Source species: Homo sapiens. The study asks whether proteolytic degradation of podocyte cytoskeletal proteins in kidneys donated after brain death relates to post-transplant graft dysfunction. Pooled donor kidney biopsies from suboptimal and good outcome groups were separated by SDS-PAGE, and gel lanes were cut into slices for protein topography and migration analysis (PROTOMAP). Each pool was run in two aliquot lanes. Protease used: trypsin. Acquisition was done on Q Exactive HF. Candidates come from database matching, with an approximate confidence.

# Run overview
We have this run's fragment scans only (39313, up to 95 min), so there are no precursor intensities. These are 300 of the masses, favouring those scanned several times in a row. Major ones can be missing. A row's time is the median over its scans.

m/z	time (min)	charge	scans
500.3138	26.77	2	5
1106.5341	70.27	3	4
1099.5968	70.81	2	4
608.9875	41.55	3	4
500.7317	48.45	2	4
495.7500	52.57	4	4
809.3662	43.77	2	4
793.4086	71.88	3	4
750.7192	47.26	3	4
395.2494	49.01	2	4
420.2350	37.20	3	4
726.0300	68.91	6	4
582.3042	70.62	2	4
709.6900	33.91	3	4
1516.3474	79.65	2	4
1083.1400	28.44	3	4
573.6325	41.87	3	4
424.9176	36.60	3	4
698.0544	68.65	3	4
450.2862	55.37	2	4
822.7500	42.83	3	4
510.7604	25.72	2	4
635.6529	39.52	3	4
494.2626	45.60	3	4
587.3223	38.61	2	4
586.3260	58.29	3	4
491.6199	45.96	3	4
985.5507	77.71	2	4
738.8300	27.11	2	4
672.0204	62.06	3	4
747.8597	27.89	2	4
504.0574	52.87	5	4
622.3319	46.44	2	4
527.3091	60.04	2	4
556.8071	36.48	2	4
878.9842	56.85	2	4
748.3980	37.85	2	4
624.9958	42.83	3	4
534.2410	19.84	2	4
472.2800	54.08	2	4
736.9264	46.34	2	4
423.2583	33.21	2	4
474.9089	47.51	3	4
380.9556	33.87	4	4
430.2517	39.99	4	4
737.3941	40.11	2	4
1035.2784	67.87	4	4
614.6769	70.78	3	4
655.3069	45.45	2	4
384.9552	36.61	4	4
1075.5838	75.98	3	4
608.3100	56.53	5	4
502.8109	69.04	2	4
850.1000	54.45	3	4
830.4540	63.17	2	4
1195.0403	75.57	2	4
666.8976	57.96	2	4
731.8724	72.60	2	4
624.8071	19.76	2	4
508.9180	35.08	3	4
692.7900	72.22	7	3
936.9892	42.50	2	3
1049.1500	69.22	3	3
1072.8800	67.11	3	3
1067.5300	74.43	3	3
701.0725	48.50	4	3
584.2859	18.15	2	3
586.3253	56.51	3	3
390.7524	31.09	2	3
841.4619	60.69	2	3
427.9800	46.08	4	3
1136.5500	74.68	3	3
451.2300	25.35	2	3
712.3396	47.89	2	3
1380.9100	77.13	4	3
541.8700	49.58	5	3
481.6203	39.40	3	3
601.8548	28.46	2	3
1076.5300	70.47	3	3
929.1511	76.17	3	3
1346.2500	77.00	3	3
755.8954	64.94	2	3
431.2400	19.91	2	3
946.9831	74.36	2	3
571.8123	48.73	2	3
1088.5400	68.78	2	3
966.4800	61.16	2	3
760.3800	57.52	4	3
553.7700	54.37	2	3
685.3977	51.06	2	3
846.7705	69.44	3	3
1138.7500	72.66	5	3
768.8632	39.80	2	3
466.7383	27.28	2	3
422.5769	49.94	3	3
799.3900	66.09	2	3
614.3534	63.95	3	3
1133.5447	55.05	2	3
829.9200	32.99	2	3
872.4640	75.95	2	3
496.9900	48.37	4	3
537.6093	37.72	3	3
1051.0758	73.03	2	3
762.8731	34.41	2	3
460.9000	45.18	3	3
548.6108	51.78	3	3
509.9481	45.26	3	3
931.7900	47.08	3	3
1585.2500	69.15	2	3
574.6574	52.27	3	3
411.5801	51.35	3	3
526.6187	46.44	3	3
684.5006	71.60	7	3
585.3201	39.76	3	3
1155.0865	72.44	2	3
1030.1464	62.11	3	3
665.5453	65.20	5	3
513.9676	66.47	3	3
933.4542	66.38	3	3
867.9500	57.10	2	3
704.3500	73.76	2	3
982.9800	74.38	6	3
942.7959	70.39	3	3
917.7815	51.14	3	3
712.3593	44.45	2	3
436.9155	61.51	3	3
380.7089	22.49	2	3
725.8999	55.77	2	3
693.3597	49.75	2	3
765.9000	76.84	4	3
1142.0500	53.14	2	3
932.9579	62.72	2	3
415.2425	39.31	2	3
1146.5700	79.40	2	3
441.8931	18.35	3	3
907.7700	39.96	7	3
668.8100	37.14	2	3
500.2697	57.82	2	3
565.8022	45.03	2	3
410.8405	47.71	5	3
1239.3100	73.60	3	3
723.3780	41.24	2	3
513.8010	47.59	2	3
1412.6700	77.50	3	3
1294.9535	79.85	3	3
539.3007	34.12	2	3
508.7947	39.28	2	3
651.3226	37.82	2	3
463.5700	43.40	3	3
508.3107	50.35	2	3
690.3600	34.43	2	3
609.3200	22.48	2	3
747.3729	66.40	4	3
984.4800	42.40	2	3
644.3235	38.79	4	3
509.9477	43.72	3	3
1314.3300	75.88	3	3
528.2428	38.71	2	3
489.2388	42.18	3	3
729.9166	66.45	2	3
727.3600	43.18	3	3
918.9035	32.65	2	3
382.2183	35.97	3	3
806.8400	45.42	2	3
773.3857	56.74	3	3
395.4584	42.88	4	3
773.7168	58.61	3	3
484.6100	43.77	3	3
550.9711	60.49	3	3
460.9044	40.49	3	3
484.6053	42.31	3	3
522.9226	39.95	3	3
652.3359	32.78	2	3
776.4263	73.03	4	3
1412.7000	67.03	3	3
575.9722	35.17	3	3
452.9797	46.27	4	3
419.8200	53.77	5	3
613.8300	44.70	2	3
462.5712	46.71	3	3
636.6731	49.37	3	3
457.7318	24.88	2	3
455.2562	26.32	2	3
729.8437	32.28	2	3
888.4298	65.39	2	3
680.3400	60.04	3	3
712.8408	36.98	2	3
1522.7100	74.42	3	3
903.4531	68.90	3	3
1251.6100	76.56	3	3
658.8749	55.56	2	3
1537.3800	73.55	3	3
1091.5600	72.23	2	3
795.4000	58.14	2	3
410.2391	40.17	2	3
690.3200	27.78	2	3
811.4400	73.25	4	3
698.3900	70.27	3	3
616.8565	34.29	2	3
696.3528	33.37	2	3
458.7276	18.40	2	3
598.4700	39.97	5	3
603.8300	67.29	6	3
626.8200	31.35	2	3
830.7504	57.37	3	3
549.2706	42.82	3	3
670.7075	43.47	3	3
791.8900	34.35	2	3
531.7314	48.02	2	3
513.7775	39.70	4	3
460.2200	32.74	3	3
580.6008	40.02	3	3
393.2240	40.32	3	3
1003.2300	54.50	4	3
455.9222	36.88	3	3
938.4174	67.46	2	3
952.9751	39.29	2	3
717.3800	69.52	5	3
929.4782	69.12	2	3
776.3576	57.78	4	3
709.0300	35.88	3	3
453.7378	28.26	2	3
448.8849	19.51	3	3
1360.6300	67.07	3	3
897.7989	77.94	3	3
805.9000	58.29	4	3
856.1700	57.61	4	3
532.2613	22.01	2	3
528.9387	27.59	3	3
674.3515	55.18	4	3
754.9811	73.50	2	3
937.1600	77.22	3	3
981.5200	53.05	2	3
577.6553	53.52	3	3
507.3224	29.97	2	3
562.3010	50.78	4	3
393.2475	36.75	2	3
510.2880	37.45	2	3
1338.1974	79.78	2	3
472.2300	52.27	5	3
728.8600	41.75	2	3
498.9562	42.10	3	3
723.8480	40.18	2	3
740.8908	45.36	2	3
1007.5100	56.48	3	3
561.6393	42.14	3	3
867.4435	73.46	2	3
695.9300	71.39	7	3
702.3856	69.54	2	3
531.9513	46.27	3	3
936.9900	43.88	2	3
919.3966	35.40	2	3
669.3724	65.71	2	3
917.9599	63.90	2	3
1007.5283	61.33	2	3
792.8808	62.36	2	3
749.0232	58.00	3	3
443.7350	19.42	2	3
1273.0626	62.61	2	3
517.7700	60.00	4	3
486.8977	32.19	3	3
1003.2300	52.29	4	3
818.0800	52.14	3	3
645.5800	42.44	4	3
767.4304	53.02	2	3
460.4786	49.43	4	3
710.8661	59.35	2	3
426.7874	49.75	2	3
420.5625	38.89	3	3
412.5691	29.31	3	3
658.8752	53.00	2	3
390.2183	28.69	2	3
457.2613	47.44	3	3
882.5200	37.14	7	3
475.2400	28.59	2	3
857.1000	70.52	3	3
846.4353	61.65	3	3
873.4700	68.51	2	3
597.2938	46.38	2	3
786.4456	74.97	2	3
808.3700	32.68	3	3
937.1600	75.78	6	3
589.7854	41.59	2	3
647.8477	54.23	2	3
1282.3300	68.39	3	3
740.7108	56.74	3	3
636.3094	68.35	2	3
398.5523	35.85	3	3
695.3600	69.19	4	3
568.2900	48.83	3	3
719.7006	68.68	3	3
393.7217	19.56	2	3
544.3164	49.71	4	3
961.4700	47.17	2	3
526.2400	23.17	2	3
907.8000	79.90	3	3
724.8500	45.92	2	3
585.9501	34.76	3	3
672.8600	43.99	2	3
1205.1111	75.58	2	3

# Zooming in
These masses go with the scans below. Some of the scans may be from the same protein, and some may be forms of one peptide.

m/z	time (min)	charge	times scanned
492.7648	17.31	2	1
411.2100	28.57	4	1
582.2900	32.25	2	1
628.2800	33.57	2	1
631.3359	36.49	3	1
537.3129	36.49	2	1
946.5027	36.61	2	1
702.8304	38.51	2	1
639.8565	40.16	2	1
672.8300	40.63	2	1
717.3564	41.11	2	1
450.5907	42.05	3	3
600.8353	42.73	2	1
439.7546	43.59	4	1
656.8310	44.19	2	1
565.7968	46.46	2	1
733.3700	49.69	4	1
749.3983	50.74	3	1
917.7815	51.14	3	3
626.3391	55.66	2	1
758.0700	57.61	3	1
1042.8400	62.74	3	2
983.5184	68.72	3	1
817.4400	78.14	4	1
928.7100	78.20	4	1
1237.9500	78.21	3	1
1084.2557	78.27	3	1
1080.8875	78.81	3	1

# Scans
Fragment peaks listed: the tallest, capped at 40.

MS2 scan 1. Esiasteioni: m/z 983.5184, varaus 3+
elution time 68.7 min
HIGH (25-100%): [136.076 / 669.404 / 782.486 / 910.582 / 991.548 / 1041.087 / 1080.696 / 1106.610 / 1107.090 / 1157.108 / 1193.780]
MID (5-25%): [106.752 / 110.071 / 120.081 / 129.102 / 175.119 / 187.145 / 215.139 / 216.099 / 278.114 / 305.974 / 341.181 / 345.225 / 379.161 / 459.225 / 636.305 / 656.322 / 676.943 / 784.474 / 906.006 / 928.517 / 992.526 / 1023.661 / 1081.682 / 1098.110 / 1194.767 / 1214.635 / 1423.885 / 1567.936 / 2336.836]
Peptide: LTGSYNTMVGNNEGSMVLGLKLPNLLGR
Estimated probability: 0.99
Peak identities: 175.119 = y1; 345.225 = y3; 669.404 = y6; 782.486 = y7; 910.582 = y8; 1023.661 = y9; 1080.696 = y10; 1193.780 = y11; 1423.885 = y13; 1567.936 = y15; 784.474 = y15++; 906.006 = y17++; 991.548 = y19++; 1041.087 = y20++; 1106.610 = y21++; 1157.108 = y22++; 215.139 = b2; 636.305 = b6; 341.181 = b4-H2O; 187.145 = a2; 216.099 = NT internal; 278.114 = YN internal; 379.161 = YNT internal; 136.076 = imm Y

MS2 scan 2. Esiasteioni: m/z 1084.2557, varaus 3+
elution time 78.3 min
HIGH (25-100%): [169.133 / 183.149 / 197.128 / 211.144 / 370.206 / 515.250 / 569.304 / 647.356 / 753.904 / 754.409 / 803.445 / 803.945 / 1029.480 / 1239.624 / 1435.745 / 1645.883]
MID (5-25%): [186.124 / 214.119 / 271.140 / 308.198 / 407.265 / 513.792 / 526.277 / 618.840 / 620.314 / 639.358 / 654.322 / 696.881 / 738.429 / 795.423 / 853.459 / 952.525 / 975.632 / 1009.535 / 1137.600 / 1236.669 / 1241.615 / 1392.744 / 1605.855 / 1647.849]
Peptide: [+26.0157]-KYAHLVDVGQVGVNVPIPVPLPMFSFTGSR
Estimated probability: 0.75
Peak identities: 654.322 = y6; 1029.480 = y9; 515.250 = y9++; 1239.624 = y11; 620.314 = y11++; 1435.745 = y13; 1645.883 = y15; 526.277 = b4; 639.358 = b5; 738.429 = b6; 853.459 = b7; 952.525 = b8; 1009.535 = b9; 1137.600 = b10; 569.304 = b10++; 1236.669 = b11; 618.840 = b11++; 647.356 = b12++; 1392.744 = b13; 696.881 = b13++; 753.904 = b14++; 1605.855 = b15; 803.445 = b15++; 169.133 = VP-CO internal; 183.149 = PI-CO internal; 186.124 = VN-CO internal; 197.128 = VP internal; 211.144 = PI internal; 214.119 = VN internal; 271.140 = GVN internal; 308.198 = PIP internal; 370.206 = VGVN internal; 407.265 = VPIP internal; 754.409 = b14++ 13C; 803.945 = b15++ 13C

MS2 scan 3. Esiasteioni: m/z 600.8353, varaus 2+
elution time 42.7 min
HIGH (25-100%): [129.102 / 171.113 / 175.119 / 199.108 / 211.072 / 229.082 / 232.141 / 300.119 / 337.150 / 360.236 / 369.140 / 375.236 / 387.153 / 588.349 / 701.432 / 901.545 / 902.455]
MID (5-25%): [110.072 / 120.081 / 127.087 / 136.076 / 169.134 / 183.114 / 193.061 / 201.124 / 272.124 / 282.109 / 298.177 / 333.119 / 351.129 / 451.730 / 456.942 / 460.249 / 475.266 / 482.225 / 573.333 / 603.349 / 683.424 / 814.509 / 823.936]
Peptide: [+42.0106]-EGASILLDGRK
Estimated probability: 0.70
Peak identities: 360.236 = y3; 475.266 = y4; 588.349 = y5; 701.432 = y6; 814.509 = y7; 901.545 = y8; 229.082 = b2; 300.119 = b3; 387.153 = b4; 129.102 = y1-H2O; 683.424 = y6-H2O; 211.072 = b2-H2O; 282.109 = b3-H2O; 369.140 = b4-H2O; 482.225 = b5-H2O; 272.124 = a3; 183.114 = SI-H2O internal; 201.124 = SI internal

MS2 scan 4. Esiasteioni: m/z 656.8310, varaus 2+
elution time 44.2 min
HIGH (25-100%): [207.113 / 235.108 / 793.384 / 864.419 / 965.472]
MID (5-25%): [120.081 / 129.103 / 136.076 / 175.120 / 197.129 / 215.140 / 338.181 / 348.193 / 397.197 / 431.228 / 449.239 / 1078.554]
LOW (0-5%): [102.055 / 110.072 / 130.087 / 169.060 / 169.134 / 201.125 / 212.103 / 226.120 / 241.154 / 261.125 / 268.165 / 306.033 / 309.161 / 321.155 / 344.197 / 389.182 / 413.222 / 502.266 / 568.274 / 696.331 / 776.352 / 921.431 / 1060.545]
Peptide: SFLTAPQTEYR
Estimated probability: 0.99
Peak identities: 175.120 = y1; 338.181 = y2; 568.274 = y4; 696.331 = y5; 793.384 = y6; 397.197 = y6++; 864.419 = y7; 965.472 = y8; 1078.554 = y9; 235.108 = b2; 348.193 = b3; 449.239 = b4; 321.155 = y2-NH3; 776.352 = y6-NH3; 1060.545 = y9-H2O; 431.228 = b4-H2O; 502.266 = b5-H2O; 207.113 = a2; 197.129 = LT-H2O internal; 215.140 = LT internal; 226.120 = PQ internal; 102.055 = imm E; 120.081 = imm F; 136.076 = imm Y

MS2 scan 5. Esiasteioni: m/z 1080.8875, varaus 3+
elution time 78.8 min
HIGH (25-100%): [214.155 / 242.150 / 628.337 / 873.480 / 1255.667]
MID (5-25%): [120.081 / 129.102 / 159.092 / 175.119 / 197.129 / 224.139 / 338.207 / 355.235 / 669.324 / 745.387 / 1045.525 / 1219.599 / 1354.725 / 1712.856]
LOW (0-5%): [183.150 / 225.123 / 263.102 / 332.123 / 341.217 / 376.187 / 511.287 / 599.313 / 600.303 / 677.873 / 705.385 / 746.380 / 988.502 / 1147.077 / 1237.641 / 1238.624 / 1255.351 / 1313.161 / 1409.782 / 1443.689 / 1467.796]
Peptide: QLIFDSVFSASFWGGMLVPIGDKPSSIADR
Estimated probability: 0.90
Peak identities: 175.119 = y1; 745.387 = y7; 873.480 = y8; 988.502 = y9; 1045.525 = y10; 1255.667 = y12; 628.337 = y12++; 1354.725 = y13; 677.873 = y13++; 1467.796 = y14; 1219.599 = y23++; 1443.689 = y27++; 242.150 = b2; 355.235 = b3; 1237.641 = y12-H2O; 1238.624 = y12-NH3; 224.139 = b2-H2O; 225.123 = b2-NH3; 338.207 = b3-NH3; 599.313 = b5-H2O; 600.303 = b5-NH3; 214.155 = a2; 197.129 = VP internal; 263.102 = FD internal; 376.187 = IFD internal; 511.287 = PIGDK internal; 120.081 = imm F; 159.092 = imm W

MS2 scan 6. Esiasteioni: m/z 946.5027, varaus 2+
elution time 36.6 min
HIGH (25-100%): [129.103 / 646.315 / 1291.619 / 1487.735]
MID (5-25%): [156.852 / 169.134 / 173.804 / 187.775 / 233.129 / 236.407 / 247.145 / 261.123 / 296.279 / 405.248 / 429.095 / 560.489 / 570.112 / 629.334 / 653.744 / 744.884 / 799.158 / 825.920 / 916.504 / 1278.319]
Peptide: KIYPVPYDQEELKNR
Estimated probability: 0.60
Peak identities: 1291.619 = y10; 646.315 = y10++; 1487.735 = y12; 405.248 = b3; 233.129 = YP-CO internal; 261.123 = YP internal

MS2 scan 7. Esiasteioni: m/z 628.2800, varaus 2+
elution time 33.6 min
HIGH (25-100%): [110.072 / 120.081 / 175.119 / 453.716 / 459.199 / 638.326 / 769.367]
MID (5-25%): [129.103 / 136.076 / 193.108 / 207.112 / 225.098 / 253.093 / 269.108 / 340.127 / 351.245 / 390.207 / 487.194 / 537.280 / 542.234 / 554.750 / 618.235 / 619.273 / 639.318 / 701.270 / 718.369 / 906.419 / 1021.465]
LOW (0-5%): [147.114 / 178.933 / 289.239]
Peptide: FSDHMTFSQR
Estimated probability: 0.99
Peak identities: 175.119 = y1; 390.207 = y3; 537.280 = y4; 638.326 = y5; 769.367 = y6; 906.419 = y7; 453.716 = y7++; 554.750 = y9++; 487.194 = b4; 618.235 = b5; 701.270 = b6-H2O; 207.112 = a2; 459.199 = a4; 619.273 = precursor-H2O++; 225.098 = DH-CO internal; 253.093 = DH internal; 269.108 = HM internal; 340.127 = SDH internal; 110.072 = imm H; 120.081 = imm F

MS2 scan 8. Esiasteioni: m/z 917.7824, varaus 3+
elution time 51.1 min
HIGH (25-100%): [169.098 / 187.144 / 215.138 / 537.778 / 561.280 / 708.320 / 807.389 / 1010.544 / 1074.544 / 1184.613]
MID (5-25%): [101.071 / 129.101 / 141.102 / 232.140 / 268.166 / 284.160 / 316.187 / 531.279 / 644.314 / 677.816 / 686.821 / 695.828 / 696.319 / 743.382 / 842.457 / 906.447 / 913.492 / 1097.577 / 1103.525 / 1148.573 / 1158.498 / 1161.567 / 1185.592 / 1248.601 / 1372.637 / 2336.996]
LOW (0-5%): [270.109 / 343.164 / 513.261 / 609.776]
Peptide: TITSQWKEEDATLSSPAVVM[+15.9949]PTMGR
Estimated probability: 0.99
Peak identities: 232.140 = y2; 561.280 = y5; 708.320 = y6; 807.389 = y7; 906.447 = y8; 1074.544 = y10; 537.778 = y10++; 1161.567 = y11; 1248.601 = y12; 215.138 = b2; 316.187 = b3; 531.279 = b5; 1103.525 = b9; 609.776 = b10++; 695.828 = b12++; 644.314 = y6-CH4SO; 743.382 = y7-CH4SO; 842.457 = y8-CH4SO; 913.492 = y9-CH4SO; 1010.544 = y10-CH4SO; 1097.577 = y11-CH4SO; 1184.613 = y12-CH4SO; 513.261 = b5-H2O; 1372.637 = b12-H2O; 686.821 = b12-H2O++; 187.144 = a2; 141.102 = PA-CO internal; 169.098 = PA internal; 268.166 = PAV internal; 343.164 = SSPA internal; 101.071 = imm Q

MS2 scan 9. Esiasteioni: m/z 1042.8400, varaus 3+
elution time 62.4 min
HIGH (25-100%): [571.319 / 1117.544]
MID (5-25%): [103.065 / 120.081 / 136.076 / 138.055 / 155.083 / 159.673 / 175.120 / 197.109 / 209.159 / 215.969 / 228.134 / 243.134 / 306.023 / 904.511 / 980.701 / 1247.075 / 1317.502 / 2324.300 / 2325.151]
Peptide: LELNYC[+57.0215]VPMGVQTGDRIC[+57.0215]DGVQFGAGIR as its M+1 isotope
Estimated probability: 0.55
Peak identities: 175.120 = y1; 904.511 = y9; 1117.544 = y21++; 1247.075 = y23++; 243.134 = b2; 228.134 = LN internal; 120.081 = imm F; 136.076 = imm Y

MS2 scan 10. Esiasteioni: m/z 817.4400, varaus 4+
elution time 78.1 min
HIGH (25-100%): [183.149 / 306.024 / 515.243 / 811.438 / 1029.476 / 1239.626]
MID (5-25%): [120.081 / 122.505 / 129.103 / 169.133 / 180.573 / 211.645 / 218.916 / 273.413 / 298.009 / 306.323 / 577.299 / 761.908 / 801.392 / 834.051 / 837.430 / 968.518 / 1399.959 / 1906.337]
Peptide: none found

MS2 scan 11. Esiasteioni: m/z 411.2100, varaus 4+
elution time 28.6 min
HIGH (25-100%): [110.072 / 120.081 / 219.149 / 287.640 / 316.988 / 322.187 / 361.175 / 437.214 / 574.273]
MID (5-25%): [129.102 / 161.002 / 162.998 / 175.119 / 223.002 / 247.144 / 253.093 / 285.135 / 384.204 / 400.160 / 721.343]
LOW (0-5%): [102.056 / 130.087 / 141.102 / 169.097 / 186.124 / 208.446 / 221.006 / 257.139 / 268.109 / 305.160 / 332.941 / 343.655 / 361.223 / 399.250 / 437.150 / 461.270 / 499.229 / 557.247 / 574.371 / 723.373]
Peptide: QEHRNRVFHDFR as its M+1 isotope
Estimated probability: 0.85
Peak identities: 175.119 = y1; 322.187 = y2; 437.214 = y3; 574.273 = y4; 287.640 = y4++; 721.343 = y5; 361.175 = y5++; 305.160 = y2-NH3; 557.247 = y4-NH3; 219.149 = VF-CO internal; 247.144 = VF internal; 253.093 = HD internal; 257.139 = FH-CO internal; 285.135 = FH internal; 384.204 = VFH internal; 400.160 = FHD internal; 499.229 = VFHD internal; 102.056 = imm E; 110.072 = imm H; 120.081 = imm F

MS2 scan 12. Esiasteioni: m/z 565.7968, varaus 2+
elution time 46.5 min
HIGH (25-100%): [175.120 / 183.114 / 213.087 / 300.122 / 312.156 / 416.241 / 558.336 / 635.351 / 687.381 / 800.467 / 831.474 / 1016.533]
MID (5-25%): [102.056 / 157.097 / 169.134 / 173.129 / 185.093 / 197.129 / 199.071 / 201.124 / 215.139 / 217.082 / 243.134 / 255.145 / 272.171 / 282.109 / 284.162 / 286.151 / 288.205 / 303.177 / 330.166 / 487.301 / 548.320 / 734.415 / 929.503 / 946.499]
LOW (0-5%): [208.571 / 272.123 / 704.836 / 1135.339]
Peptide: SPDPVSYIPR
Estimated probability: 0.99
Peak identities: 175.120 = y1; 272.171 = y2; 548.320 = y4; 635.351 = y5; 734.415 = y6; 831.474 = y7; 416.241 = y7++; 946.499 = y8; 185.093 = b2; 300.122 = b3; 255.145 = y2-NH3; 282.109 = b3-H2O; 157.097 = a2; 272.123 = a3; 169.134 = PV-CO internal; 197.129 = PV internal; 213.087 = PD internal; 284.162 = PVS internal; 312.156 = DPV internal
Likely interfering peptide: LSELEAALQR (2+), giving 201.124 = b2; 303.177 = y2; 330.166 = b3; 487.301 = y4; 558.336 = y5; 687.381 = y6; 800.467 = y7; 929.503 = y8; 1016.533 = y9

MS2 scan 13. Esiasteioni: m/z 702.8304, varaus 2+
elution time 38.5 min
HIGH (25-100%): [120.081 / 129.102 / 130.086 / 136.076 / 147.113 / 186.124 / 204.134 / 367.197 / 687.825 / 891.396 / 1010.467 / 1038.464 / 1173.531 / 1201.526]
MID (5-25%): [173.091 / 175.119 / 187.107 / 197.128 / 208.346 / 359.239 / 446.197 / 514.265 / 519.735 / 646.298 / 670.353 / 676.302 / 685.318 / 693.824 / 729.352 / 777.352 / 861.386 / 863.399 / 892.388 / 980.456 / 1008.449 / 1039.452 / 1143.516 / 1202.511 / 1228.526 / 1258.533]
Peptide: [+26.0157]-SSFRGDTNFYGK
Estimated probability: 0.80
Peak identities: 147.113 = y1; 204.134 = y2; 367.197 = y3; 514.265 = y4; 729.352 = y6; 676.302 = b6; 777.352 = b7; 891.396 = b8; 446.197 = b8++; 1038.464 = b9; 519.735 = b9++; 1201.526 = b10; 129.102 = y1-H2O; 130.086 = y1-NH3; 186.124 = y2-H2O; 187.107 = y2-NH3; 173.091 = a2; 863.399 = a8; 1010.467 = a9; 1173.531 = a10; 693.824 = precursor-H2O++; 120.081 = imm F; 136.076 = imm Y

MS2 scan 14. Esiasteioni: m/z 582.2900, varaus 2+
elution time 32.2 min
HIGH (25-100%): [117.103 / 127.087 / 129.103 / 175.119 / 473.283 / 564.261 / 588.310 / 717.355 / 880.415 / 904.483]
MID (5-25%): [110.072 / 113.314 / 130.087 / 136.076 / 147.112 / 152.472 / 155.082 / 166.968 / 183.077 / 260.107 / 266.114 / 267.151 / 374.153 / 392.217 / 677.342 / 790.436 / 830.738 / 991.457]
Peptide: VC[+57.0215]NLID[+57.0215]SGTK
Estimated probability: 0.90
Peak identities: 147.112 = y1; 392.217 = y4; 564.261 = y5; 677.342 = y6; 790.436 = y7; 904.483 = y8; 260.107 = b2; 374.153 = b3; 129.103 = y1-H2O; 130.087 = y1-NH3

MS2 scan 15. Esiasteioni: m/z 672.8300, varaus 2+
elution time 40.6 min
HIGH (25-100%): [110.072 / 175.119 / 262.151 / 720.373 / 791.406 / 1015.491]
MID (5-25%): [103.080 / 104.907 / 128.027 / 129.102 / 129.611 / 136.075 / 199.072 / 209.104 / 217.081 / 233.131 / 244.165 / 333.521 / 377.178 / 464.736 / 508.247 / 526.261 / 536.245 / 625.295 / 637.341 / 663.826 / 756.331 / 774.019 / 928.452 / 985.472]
Peptide: [+42.0106]-SSLSHAMVIDSR
Estimated probability: 0.90
Peak identities: 175.119 = y1; 262.151 = y2; 377.178 = y3; 720.373 = y6; 791.406 = y7; 928.452 = y8; 464.736 = y8++; 1015.491 = y9; 508.247 = y9++; 217.081 = b2; 625.295 = b6; 756.331 = b7; 199.072 = b2-H2O; 536.245 = b5-H2O; 663.826 = precursor-H2O++; 209.104 = HA internal; 110.072 = imm H

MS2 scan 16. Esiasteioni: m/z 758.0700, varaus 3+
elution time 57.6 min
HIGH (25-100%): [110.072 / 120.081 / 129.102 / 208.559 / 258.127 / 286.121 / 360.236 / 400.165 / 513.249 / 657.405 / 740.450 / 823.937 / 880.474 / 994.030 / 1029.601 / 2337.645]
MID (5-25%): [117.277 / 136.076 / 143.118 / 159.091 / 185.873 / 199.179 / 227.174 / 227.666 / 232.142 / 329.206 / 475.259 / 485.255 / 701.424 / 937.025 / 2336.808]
Peptide: [+26.0157]-VC[+57.0215]NLIDSGTKEGASILLDGRK
Estimated probability: 0.40
Peak identities: 360.236 = y3; 475.259 = y4; 701.424 = y6; 1029.601 = y10; 823.937 = y16++; 880.474 = y17++; 937.025 = y18++; 994.030 = y19++; 286.121 = b2; 400.165 = b3; 513.249 = b4; 129.102 = y1-H2O; 258.127 = a2; 485.255 = a4; 199.179 = LI-CO internal; 227.174 = LI internal

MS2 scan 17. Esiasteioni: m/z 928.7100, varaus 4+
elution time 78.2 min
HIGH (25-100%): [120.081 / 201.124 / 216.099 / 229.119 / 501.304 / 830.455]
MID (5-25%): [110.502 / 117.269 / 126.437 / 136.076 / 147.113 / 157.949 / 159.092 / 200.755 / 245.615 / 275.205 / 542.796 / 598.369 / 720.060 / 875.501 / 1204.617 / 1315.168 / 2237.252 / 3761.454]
Peptide: DLSQEFEAYIN[+0.9840]ASGEHGIVVFSLGSMVSEIPEKK
Estimated probability: 0.35
Also possible: DLSQEFEAYINASGEHGIVVFSLGSMVSEIPEKK as its M+1 isotope (0.20)
The 1 Da shift has two readings: isotope or deamidation.
Peak identities for the leading candidate: 147.113 = y1; 275.205 = y2; 501.304 = y4; 830.455 = y7; 1204.617 = y11; 1315.168 = y25++; 229.119 = b2; 201.124 = a2; 216.099 = SQ internal; 120.081 = imm F; 136.076 = imm Y

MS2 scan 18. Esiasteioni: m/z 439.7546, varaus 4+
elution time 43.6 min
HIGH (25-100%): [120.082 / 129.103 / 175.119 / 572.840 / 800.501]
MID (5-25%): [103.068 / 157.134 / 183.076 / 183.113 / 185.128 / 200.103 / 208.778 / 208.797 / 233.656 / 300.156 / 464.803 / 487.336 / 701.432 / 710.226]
Peptide: AQLDAISEKVDVIAKR
Estimated probability: 0.90
Peak identities: 175.119 = y1; 487.336 = y4; 701.432 = y6; 800.501 = y7; 464.803 = y8++; 572.840 = y10++; 200.103 = b2; 183.076 = b2-NH3; 157.134 = AI-CO internal; 185.128 = AI internal; 300.156 = LDA internal

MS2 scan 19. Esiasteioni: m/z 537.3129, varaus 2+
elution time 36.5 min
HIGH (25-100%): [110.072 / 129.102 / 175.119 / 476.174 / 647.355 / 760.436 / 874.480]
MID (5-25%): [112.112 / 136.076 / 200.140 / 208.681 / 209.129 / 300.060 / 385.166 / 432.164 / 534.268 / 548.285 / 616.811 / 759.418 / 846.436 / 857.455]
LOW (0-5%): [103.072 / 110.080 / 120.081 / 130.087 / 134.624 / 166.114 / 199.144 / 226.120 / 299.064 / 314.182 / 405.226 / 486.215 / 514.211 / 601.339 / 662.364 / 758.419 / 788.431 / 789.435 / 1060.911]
Peptide: AKNLIEVMR
Estimated probability: 0.99
Peak identities: 175.119 = y1; 405.226 = y3; 534.268 = y4; 647.355 = y5; 760.436 = y6; 874.480 = y7; 200.140 = b2; 314.182 = b3; 857.455 = y7-NH3

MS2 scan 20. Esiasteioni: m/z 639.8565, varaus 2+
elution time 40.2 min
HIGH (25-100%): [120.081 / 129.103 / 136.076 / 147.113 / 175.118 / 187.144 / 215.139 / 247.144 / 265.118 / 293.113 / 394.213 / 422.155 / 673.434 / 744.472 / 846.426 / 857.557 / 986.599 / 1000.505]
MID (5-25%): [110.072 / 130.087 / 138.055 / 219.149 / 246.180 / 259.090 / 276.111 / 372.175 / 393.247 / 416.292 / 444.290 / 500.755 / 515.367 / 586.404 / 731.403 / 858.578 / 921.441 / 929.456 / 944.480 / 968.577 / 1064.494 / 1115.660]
Peptide: YEELASAVLKR
Estimated probability: 0.99
Peak identities: 175.118 = y1; 515.367 = y4; 586.404 = y5; 673.434 = y6; 744.472 = y7; 857.557 = y8; 986.599 = y9; 293.113 = b2; 422.155 = b3; 265.118 = a2; 259.090 = EE internal; 372.175 = EEL internal; 136.076 = imm Y

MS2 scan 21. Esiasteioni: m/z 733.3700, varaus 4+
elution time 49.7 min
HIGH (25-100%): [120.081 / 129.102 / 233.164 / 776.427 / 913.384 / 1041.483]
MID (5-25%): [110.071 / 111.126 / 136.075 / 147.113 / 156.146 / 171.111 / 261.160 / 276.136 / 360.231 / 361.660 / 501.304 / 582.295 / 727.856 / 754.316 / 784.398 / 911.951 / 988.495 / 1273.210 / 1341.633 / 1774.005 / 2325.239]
Peptide: VKGYENGNFVGPTIISNVKPNMTC[+57.0215]YK
Estimated probability: 0.90
Peak identities: 147.113 = y1; 913.384 = y7; 1041.483 = y8; 1341.633 = y11; 727.856 = y12++; 784.398 = y13++; 911.951 = y16++; 129.102 = y1-H2O; 120.081 = imm F; 136.075 = imm Y

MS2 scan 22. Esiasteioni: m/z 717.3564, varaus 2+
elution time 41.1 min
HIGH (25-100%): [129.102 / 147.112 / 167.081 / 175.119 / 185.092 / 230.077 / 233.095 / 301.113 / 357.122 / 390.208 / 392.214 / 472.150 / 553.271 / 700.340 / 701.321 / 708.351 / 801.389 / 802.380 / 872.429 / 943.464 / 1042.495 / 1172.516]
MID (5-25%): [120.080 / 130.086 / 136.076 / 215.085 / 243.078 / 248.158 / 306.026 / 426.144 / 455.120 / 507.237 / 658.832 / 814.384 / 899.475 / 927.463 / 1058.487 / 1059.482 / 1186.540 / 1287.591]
Peptide: no confident match

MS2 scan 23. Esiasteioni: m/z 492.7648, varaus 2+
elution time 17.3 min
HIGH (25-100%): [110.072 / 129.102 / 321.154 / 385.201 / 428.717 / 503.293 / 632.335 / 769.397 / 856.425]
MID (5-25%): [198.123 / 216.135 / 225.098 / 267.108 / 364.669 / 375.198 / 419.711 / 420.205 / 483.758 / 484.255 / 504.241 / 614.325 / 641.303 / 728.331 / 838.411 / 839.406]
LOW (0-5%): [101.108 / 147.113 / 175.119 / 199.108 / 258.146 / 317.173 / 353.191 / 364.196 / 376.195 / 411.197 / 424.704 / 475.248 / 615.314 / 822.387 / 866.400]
Peptide: KSHEAREK
Estimated probability: 0.99
Peak identities: 147.113 = y1; 503.293 = y4; 632.335 = y5; 769.397 = y6; 385.201 = y6++; 856.425 = y7; 428.717 = y7++; 216.135 = b2; 353.191 = b3; 838.411 = b7; 419.711 = b7++; 129.102 = y1-H2O; 258.146 = y2-H2O; 614.325 = y5-H2O; 615.314 = y5-NH3; 376.195 = y6-H2O++; 839.406 = y7-NH3; 420.205 = y7-NH3++; 198.123 = b2-H2O; 199.108 = b2-NH3; 411.197 = b7-NH3++; 101.108 = a1; 483.758 = precursor-H2O++; 484.255 = precursor-NH3++; 225.098 = SH internal; 267.108 = HE internal; 110.072 = imm H

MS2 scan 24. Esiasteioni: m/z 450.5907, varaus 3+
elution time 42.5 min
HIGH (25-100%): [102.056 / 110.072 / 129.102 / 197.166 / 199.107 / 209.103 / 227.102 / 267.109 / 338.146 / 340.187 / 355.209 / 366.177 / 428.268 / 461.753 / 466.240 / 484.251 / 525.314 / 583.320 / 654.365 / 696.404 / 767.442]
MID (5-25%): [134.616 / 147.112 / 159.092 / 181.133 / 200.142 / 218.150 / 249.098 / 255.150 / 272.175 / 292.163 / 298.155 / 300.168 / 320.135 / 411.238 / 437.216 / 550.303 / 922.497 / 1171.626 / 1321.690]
Peptide: KWLPELVEHAK
Estimated probability: 0.99
Peak identities: 147.112 = y1; 218.150 = y2; 355.209 = y3; 484.251 = y4; 583.320 = y5; 292.163 = y5++; 696.404 = y6; 922.497 = y8; 461.753 = y8++; 428.268 = b3; 525.314 = b4; 654.365 = b5; 767.442 = b6; 129.102 = y1-H2O; 466.240 = y4-H2O; 298.155 = b2-NH3; 411.238 = b3-NH3; 199.107 = PE-CO internal; 209.103 = HA internal; 227.102 = PE internal; 249.098 = EH-H2O internal; 267.109 = EH internal; 272.175 = WL-CO internal; 300.168 = WL internal; 320.135 = EHA-H2O internal; 338.146 = EHA internal; 340.187 = LPE internal; 366.177 = VEH internal; 437.216 = VEHA internal; 102.056 = imm E; 110.072 = imm H; 159.092 = imm W

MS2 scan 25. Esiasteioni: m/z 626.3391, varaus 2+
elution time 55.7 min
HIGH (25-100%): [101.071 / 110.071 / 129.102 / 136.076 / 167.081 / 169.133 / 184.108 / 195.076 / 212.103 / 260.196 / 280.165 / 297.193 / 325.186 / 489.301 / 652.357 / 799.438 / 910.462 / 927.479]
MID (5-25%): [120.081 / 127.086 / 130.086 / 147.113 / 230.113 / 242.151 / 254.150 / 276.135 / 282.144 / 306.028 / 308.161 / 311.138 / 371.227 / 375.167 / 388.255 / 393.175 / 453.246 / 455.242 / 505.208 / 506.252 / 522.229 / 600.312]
Peptide: [+26.0157]-QGIQFYTQLK
Estimated probability: 0.85
Peak identities: 147.113 = y1; 260.196 = y2; 388.255 = y3; 489.301 = y4; 799.438 = y6; 212.103 = b2; 325.186 = b3; 453.246 = b4; 600.312 = b5; 129.102 = y1-H2O; 130.086 = y1-NH3; 371.227 = y3-NH3; 910.462 = y7-NH3; 455.242 = y7-H2O++; 195.076 = b2-NH3; 308.161 = b3-NH3; 127.086 = a1; 184.108 = a2; 297.193 = a3; 230.113 = TQ internal; 242.151 = IQ internal; 276.135 = QF internal; 311.138 = FY internal; 375.167 = YTQ-H2O internal; 393.175 = YTQ internal; 101.071 = imm Q; 120.081 = imm F; 136.076 = imm Y

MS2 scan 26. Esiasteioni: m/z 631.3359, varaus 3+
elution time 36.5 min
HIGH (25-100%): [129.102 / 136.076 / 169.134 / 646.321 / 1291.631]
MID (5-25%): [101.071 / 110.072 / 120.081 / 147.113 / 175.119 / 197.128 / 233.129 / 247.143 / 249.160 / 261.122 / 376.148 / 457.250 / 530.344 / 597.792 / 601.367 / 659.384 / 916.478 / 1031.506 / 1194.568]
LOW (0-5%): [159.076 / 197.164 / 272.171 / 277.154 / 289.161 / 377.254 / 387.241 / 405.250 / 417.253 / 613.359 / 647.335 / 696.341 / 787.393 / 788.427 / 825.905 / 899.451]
Peptide: KIYPVPYDQEELKNR
Estimated probability: 0.99
Peak identities: 175.119 = y1; 289.161 = y2; 417.253 = y3; 530.344 = y4; 659.384 = y5; 788.427 = y6; 916.478 = y7; 1031.506 = y8; 1194.568 = y9; 597.792 = y9++; 1291.631 = y10; 646.321 = y10++; 825.905 = y13++; 405.250 = b3; 601.367 = b5; 899.451 = y7-NH3; 387.241 = b3-H2O; 377.254 = a3; 169.134 = PV-CO internal; 197.128 = PV internal; 233.129 = YP-CO internal; 249.160 = IY-CO internal; 261.122 = YP internal; 277.154 = IY internal; 376.148 = PYD internal; 101.071 = imm Q; 136.076 = imm Y

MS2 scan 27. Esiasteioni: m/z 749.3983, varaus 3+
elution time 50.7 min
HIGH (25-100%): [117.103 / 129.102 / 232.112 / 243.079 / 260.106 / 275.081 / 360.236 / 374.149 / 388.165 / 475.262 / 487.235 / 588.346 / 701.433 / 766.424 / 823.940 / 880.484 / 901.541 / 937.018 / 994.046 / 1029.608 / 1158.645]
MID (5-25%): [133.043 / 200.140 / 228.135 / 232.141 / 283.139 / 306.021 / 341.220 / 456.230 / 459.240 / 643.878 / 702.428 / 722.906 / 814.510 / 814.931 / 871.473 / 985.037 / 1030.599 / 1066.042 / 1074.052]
Peptide: VC[+57.0215]NLIDSGTKEGASILLDGRK
Estimated probability: 0.99
Peak identities: 360.236 = y3; 475.262 = y4; 588.346 = y5; 701.433 = y6; 814.510 = y7; 901.541 = y8; 1029.608 = y10; 1158.645 = y11; 643.878 = y12++; 722.906 = y14++; 766.424 = y15++; 823.940 = y16++; 880.484 = y17++; 937.018 = y18++; 994.046 = y19++; 1074.052 = y20++; 260.106 = b2; 374.149 = b3; 487.235 = b4; 129.102 = y1-H2O; 814.931 = y16-H2O++; 871.473 = y17-H2O++; 985.037 = y19-H2O++; 232.112 = a2; 459.240 = a4; 200.140 = NL-CO internal; 228.135 = NL internal; 275.081 = C[+57.0215]N internal; 341.220 = NLI internal; 388.165 = C[+57.0215]NL internal; 133.043 = imm C(cam)

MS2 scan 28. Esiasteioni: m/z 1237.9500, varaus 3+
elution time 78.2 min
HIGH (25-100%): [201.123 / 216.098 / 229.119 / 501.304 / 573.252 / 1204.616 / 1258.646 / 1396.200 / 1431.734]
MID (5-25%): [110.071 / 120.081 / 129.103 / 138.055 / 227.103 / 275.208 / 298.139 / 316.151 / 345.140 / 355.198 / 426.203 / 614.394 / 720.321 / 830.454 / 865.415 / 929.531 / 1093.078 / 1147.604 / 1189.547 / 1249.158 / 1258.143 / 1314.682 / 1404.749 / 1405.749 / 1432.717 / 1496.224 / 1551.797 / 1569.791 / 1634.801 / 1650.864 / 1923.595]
Peptide: DLSQEFEAYINASGEHGIVVFSLGSMVSEIPEKK as its M+1 isotope
Estimated probability: 0.99
Peak identities: 275.208 = y2; 501.304 = y4; 614.394 = y5; 830.454 = y7; 929.531 = y8; 1147.604 = y10; 1204.616 = y11; 1404.749 = y13; 1551.797 = y14; 1650.864 = y15; 1258.143 = y24++; 1314.682 = y25++; 1396.200 = y26++; 1431.734 = y27++; 1569.791 = y29++; 229.119 = b2; 316.151 = b3; 573.252 = b5; 720.321 = b6; 129.103 = y1-H2O; 1249.158 = y24-H2O++; 298.139 = b3-H2O; 426.203 = b4-H2O; 201.123 = a2; 216.098 = SQ internal; 227.103 = PE internal; 345.140 = SQE internal; 355.198 = PEK internal; 110.071 = imm H; 120.081 = imm F; 1258.646 = y24++ 13C; 1405.749 = y13 13C

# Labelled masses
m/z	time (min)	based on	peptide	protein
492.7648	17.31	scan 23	KSHEAREK	SAMM50
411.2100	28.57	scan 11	QEHRNRVFHDFR as its M+1 isotope	DDX6
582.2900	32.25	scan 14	VC[+57.0215]NLID[+57.0215]SGTK	ALDH6A1
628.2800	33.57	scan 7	FSDHMTFSQR	UGT1A6
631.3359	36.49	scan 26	KIYPVPYDQEELKNR	UGT1A6
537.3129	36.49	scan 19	AKNLIEVMR	SAMM50
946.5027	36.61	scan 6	KIYPVPYDQEELKNR (uncertain)	UGT1A6, if the peptide is right
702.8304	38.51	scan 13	[+26.0157]-SSFRGDTNFYGK (uncertain)	ALDH6A1, if the peptide is right
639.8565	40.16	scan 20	YEELASAVLKR	UGT1A6
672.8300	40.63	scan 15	[+42.0106]-SSLSHAMVIDSR	SAMM50
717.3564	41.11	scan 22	not assigned	-
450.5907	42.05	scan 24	KWLPELVEHAK	ALDH6A1
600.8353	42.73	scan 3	[+42.0106]-EGASILLDGRK (uncertain)	ALDH6A1, if the peptide is right
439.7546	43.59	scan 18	AQLDAISEKVDVIAKR	EARS2
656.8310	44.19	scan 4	SFLTAPQTEYR	UGT1A6
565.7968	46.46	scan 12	SPDPVSYIPR	UGT1A6
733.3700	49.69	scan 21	VKGYENGNFVGPTIISNVKPNMTC[+57.0215]YK	ALDH6A1
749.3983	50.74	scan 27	VC[+57.0215]NLIDSGTKEGASILLDGRK	ALDH6A1
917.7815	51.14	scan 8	TITSQWKEEDATLSSPAVVM[+15.9949]PTMGR	ALDH6A1
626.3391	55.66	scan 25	[+26.0157]-QGIQFYTQLK	ALDH6A1
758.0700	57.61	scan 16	[+26.0157]-VC[+57.0215]NLIDSGTKEGASILLDGRK (only a guess)	ALDH6A1, if the peptide is right
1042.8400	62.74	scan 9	LELNYC[+57.0215]VPMGVQTGDRIC[+57.0215]DGVQFGAGIR as its M+1 isotope (uncertain)	SAMM50, if the peptide is right
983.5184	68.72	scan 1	LTGSYNTMVGNNEGSMVLGLKLPNLLGR	SAMM50
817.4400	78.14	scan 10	not assigned	-
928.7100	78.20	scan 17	DLSQEFEAYIN[+0.9840]ASGEHGIVVFSLGSMVSEIPEKK (only a guess)	UGT1A6, if the peptide is right
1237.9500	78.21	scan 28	DLSQEFEAYINASGEHGIVVFSLGSMVSEIPEKK as its M+1 isotope	UGT1A6
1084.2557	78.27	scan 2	[+26.0157]-KYAHLVDVGQVGVNVPIPVPLPMFSFTGSR (uncertain)	ALDH6A1, if the peptide is right
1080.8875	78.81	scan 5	QLIFDSVFSASFWGGMLVPIGDKPSSIADR	SAMM50

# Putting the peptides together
- Scans 1, 5, 15, 19 and 23: 5 peptides of Sorting and assembly machinery component 50 homolog (SAMM50, Q9Y512). These scans cover residues 73-89, 128-155, 256-267 and 307-336 of its 469 residues. Scan 9 may belong here too.
- Scans 4, 7, 12, 20, 26 and 28: 6 peptides of UDP-glucuronosyltransferase 1A6 (UGT1A6, P19224). These scans cover residues 76-90, 103-113, 185-194, 199-208, 229-239 and 284-317 of its 532 residues. Scans 6 and 17 may belong here too.
- Scans 8, 14, 21, 24, 25 and 27: 6 peptides of Methylmalonate-semialdehyde/malonate-semialdehyde dehydrogenase [acylating], mitochondrial (ALDH6A1, Q02252). These scans cover residues 331-341, 367-387, 390-415 and 501-535 of its 535 residues. Scans 2, 3, 13 and 16 may belong here too.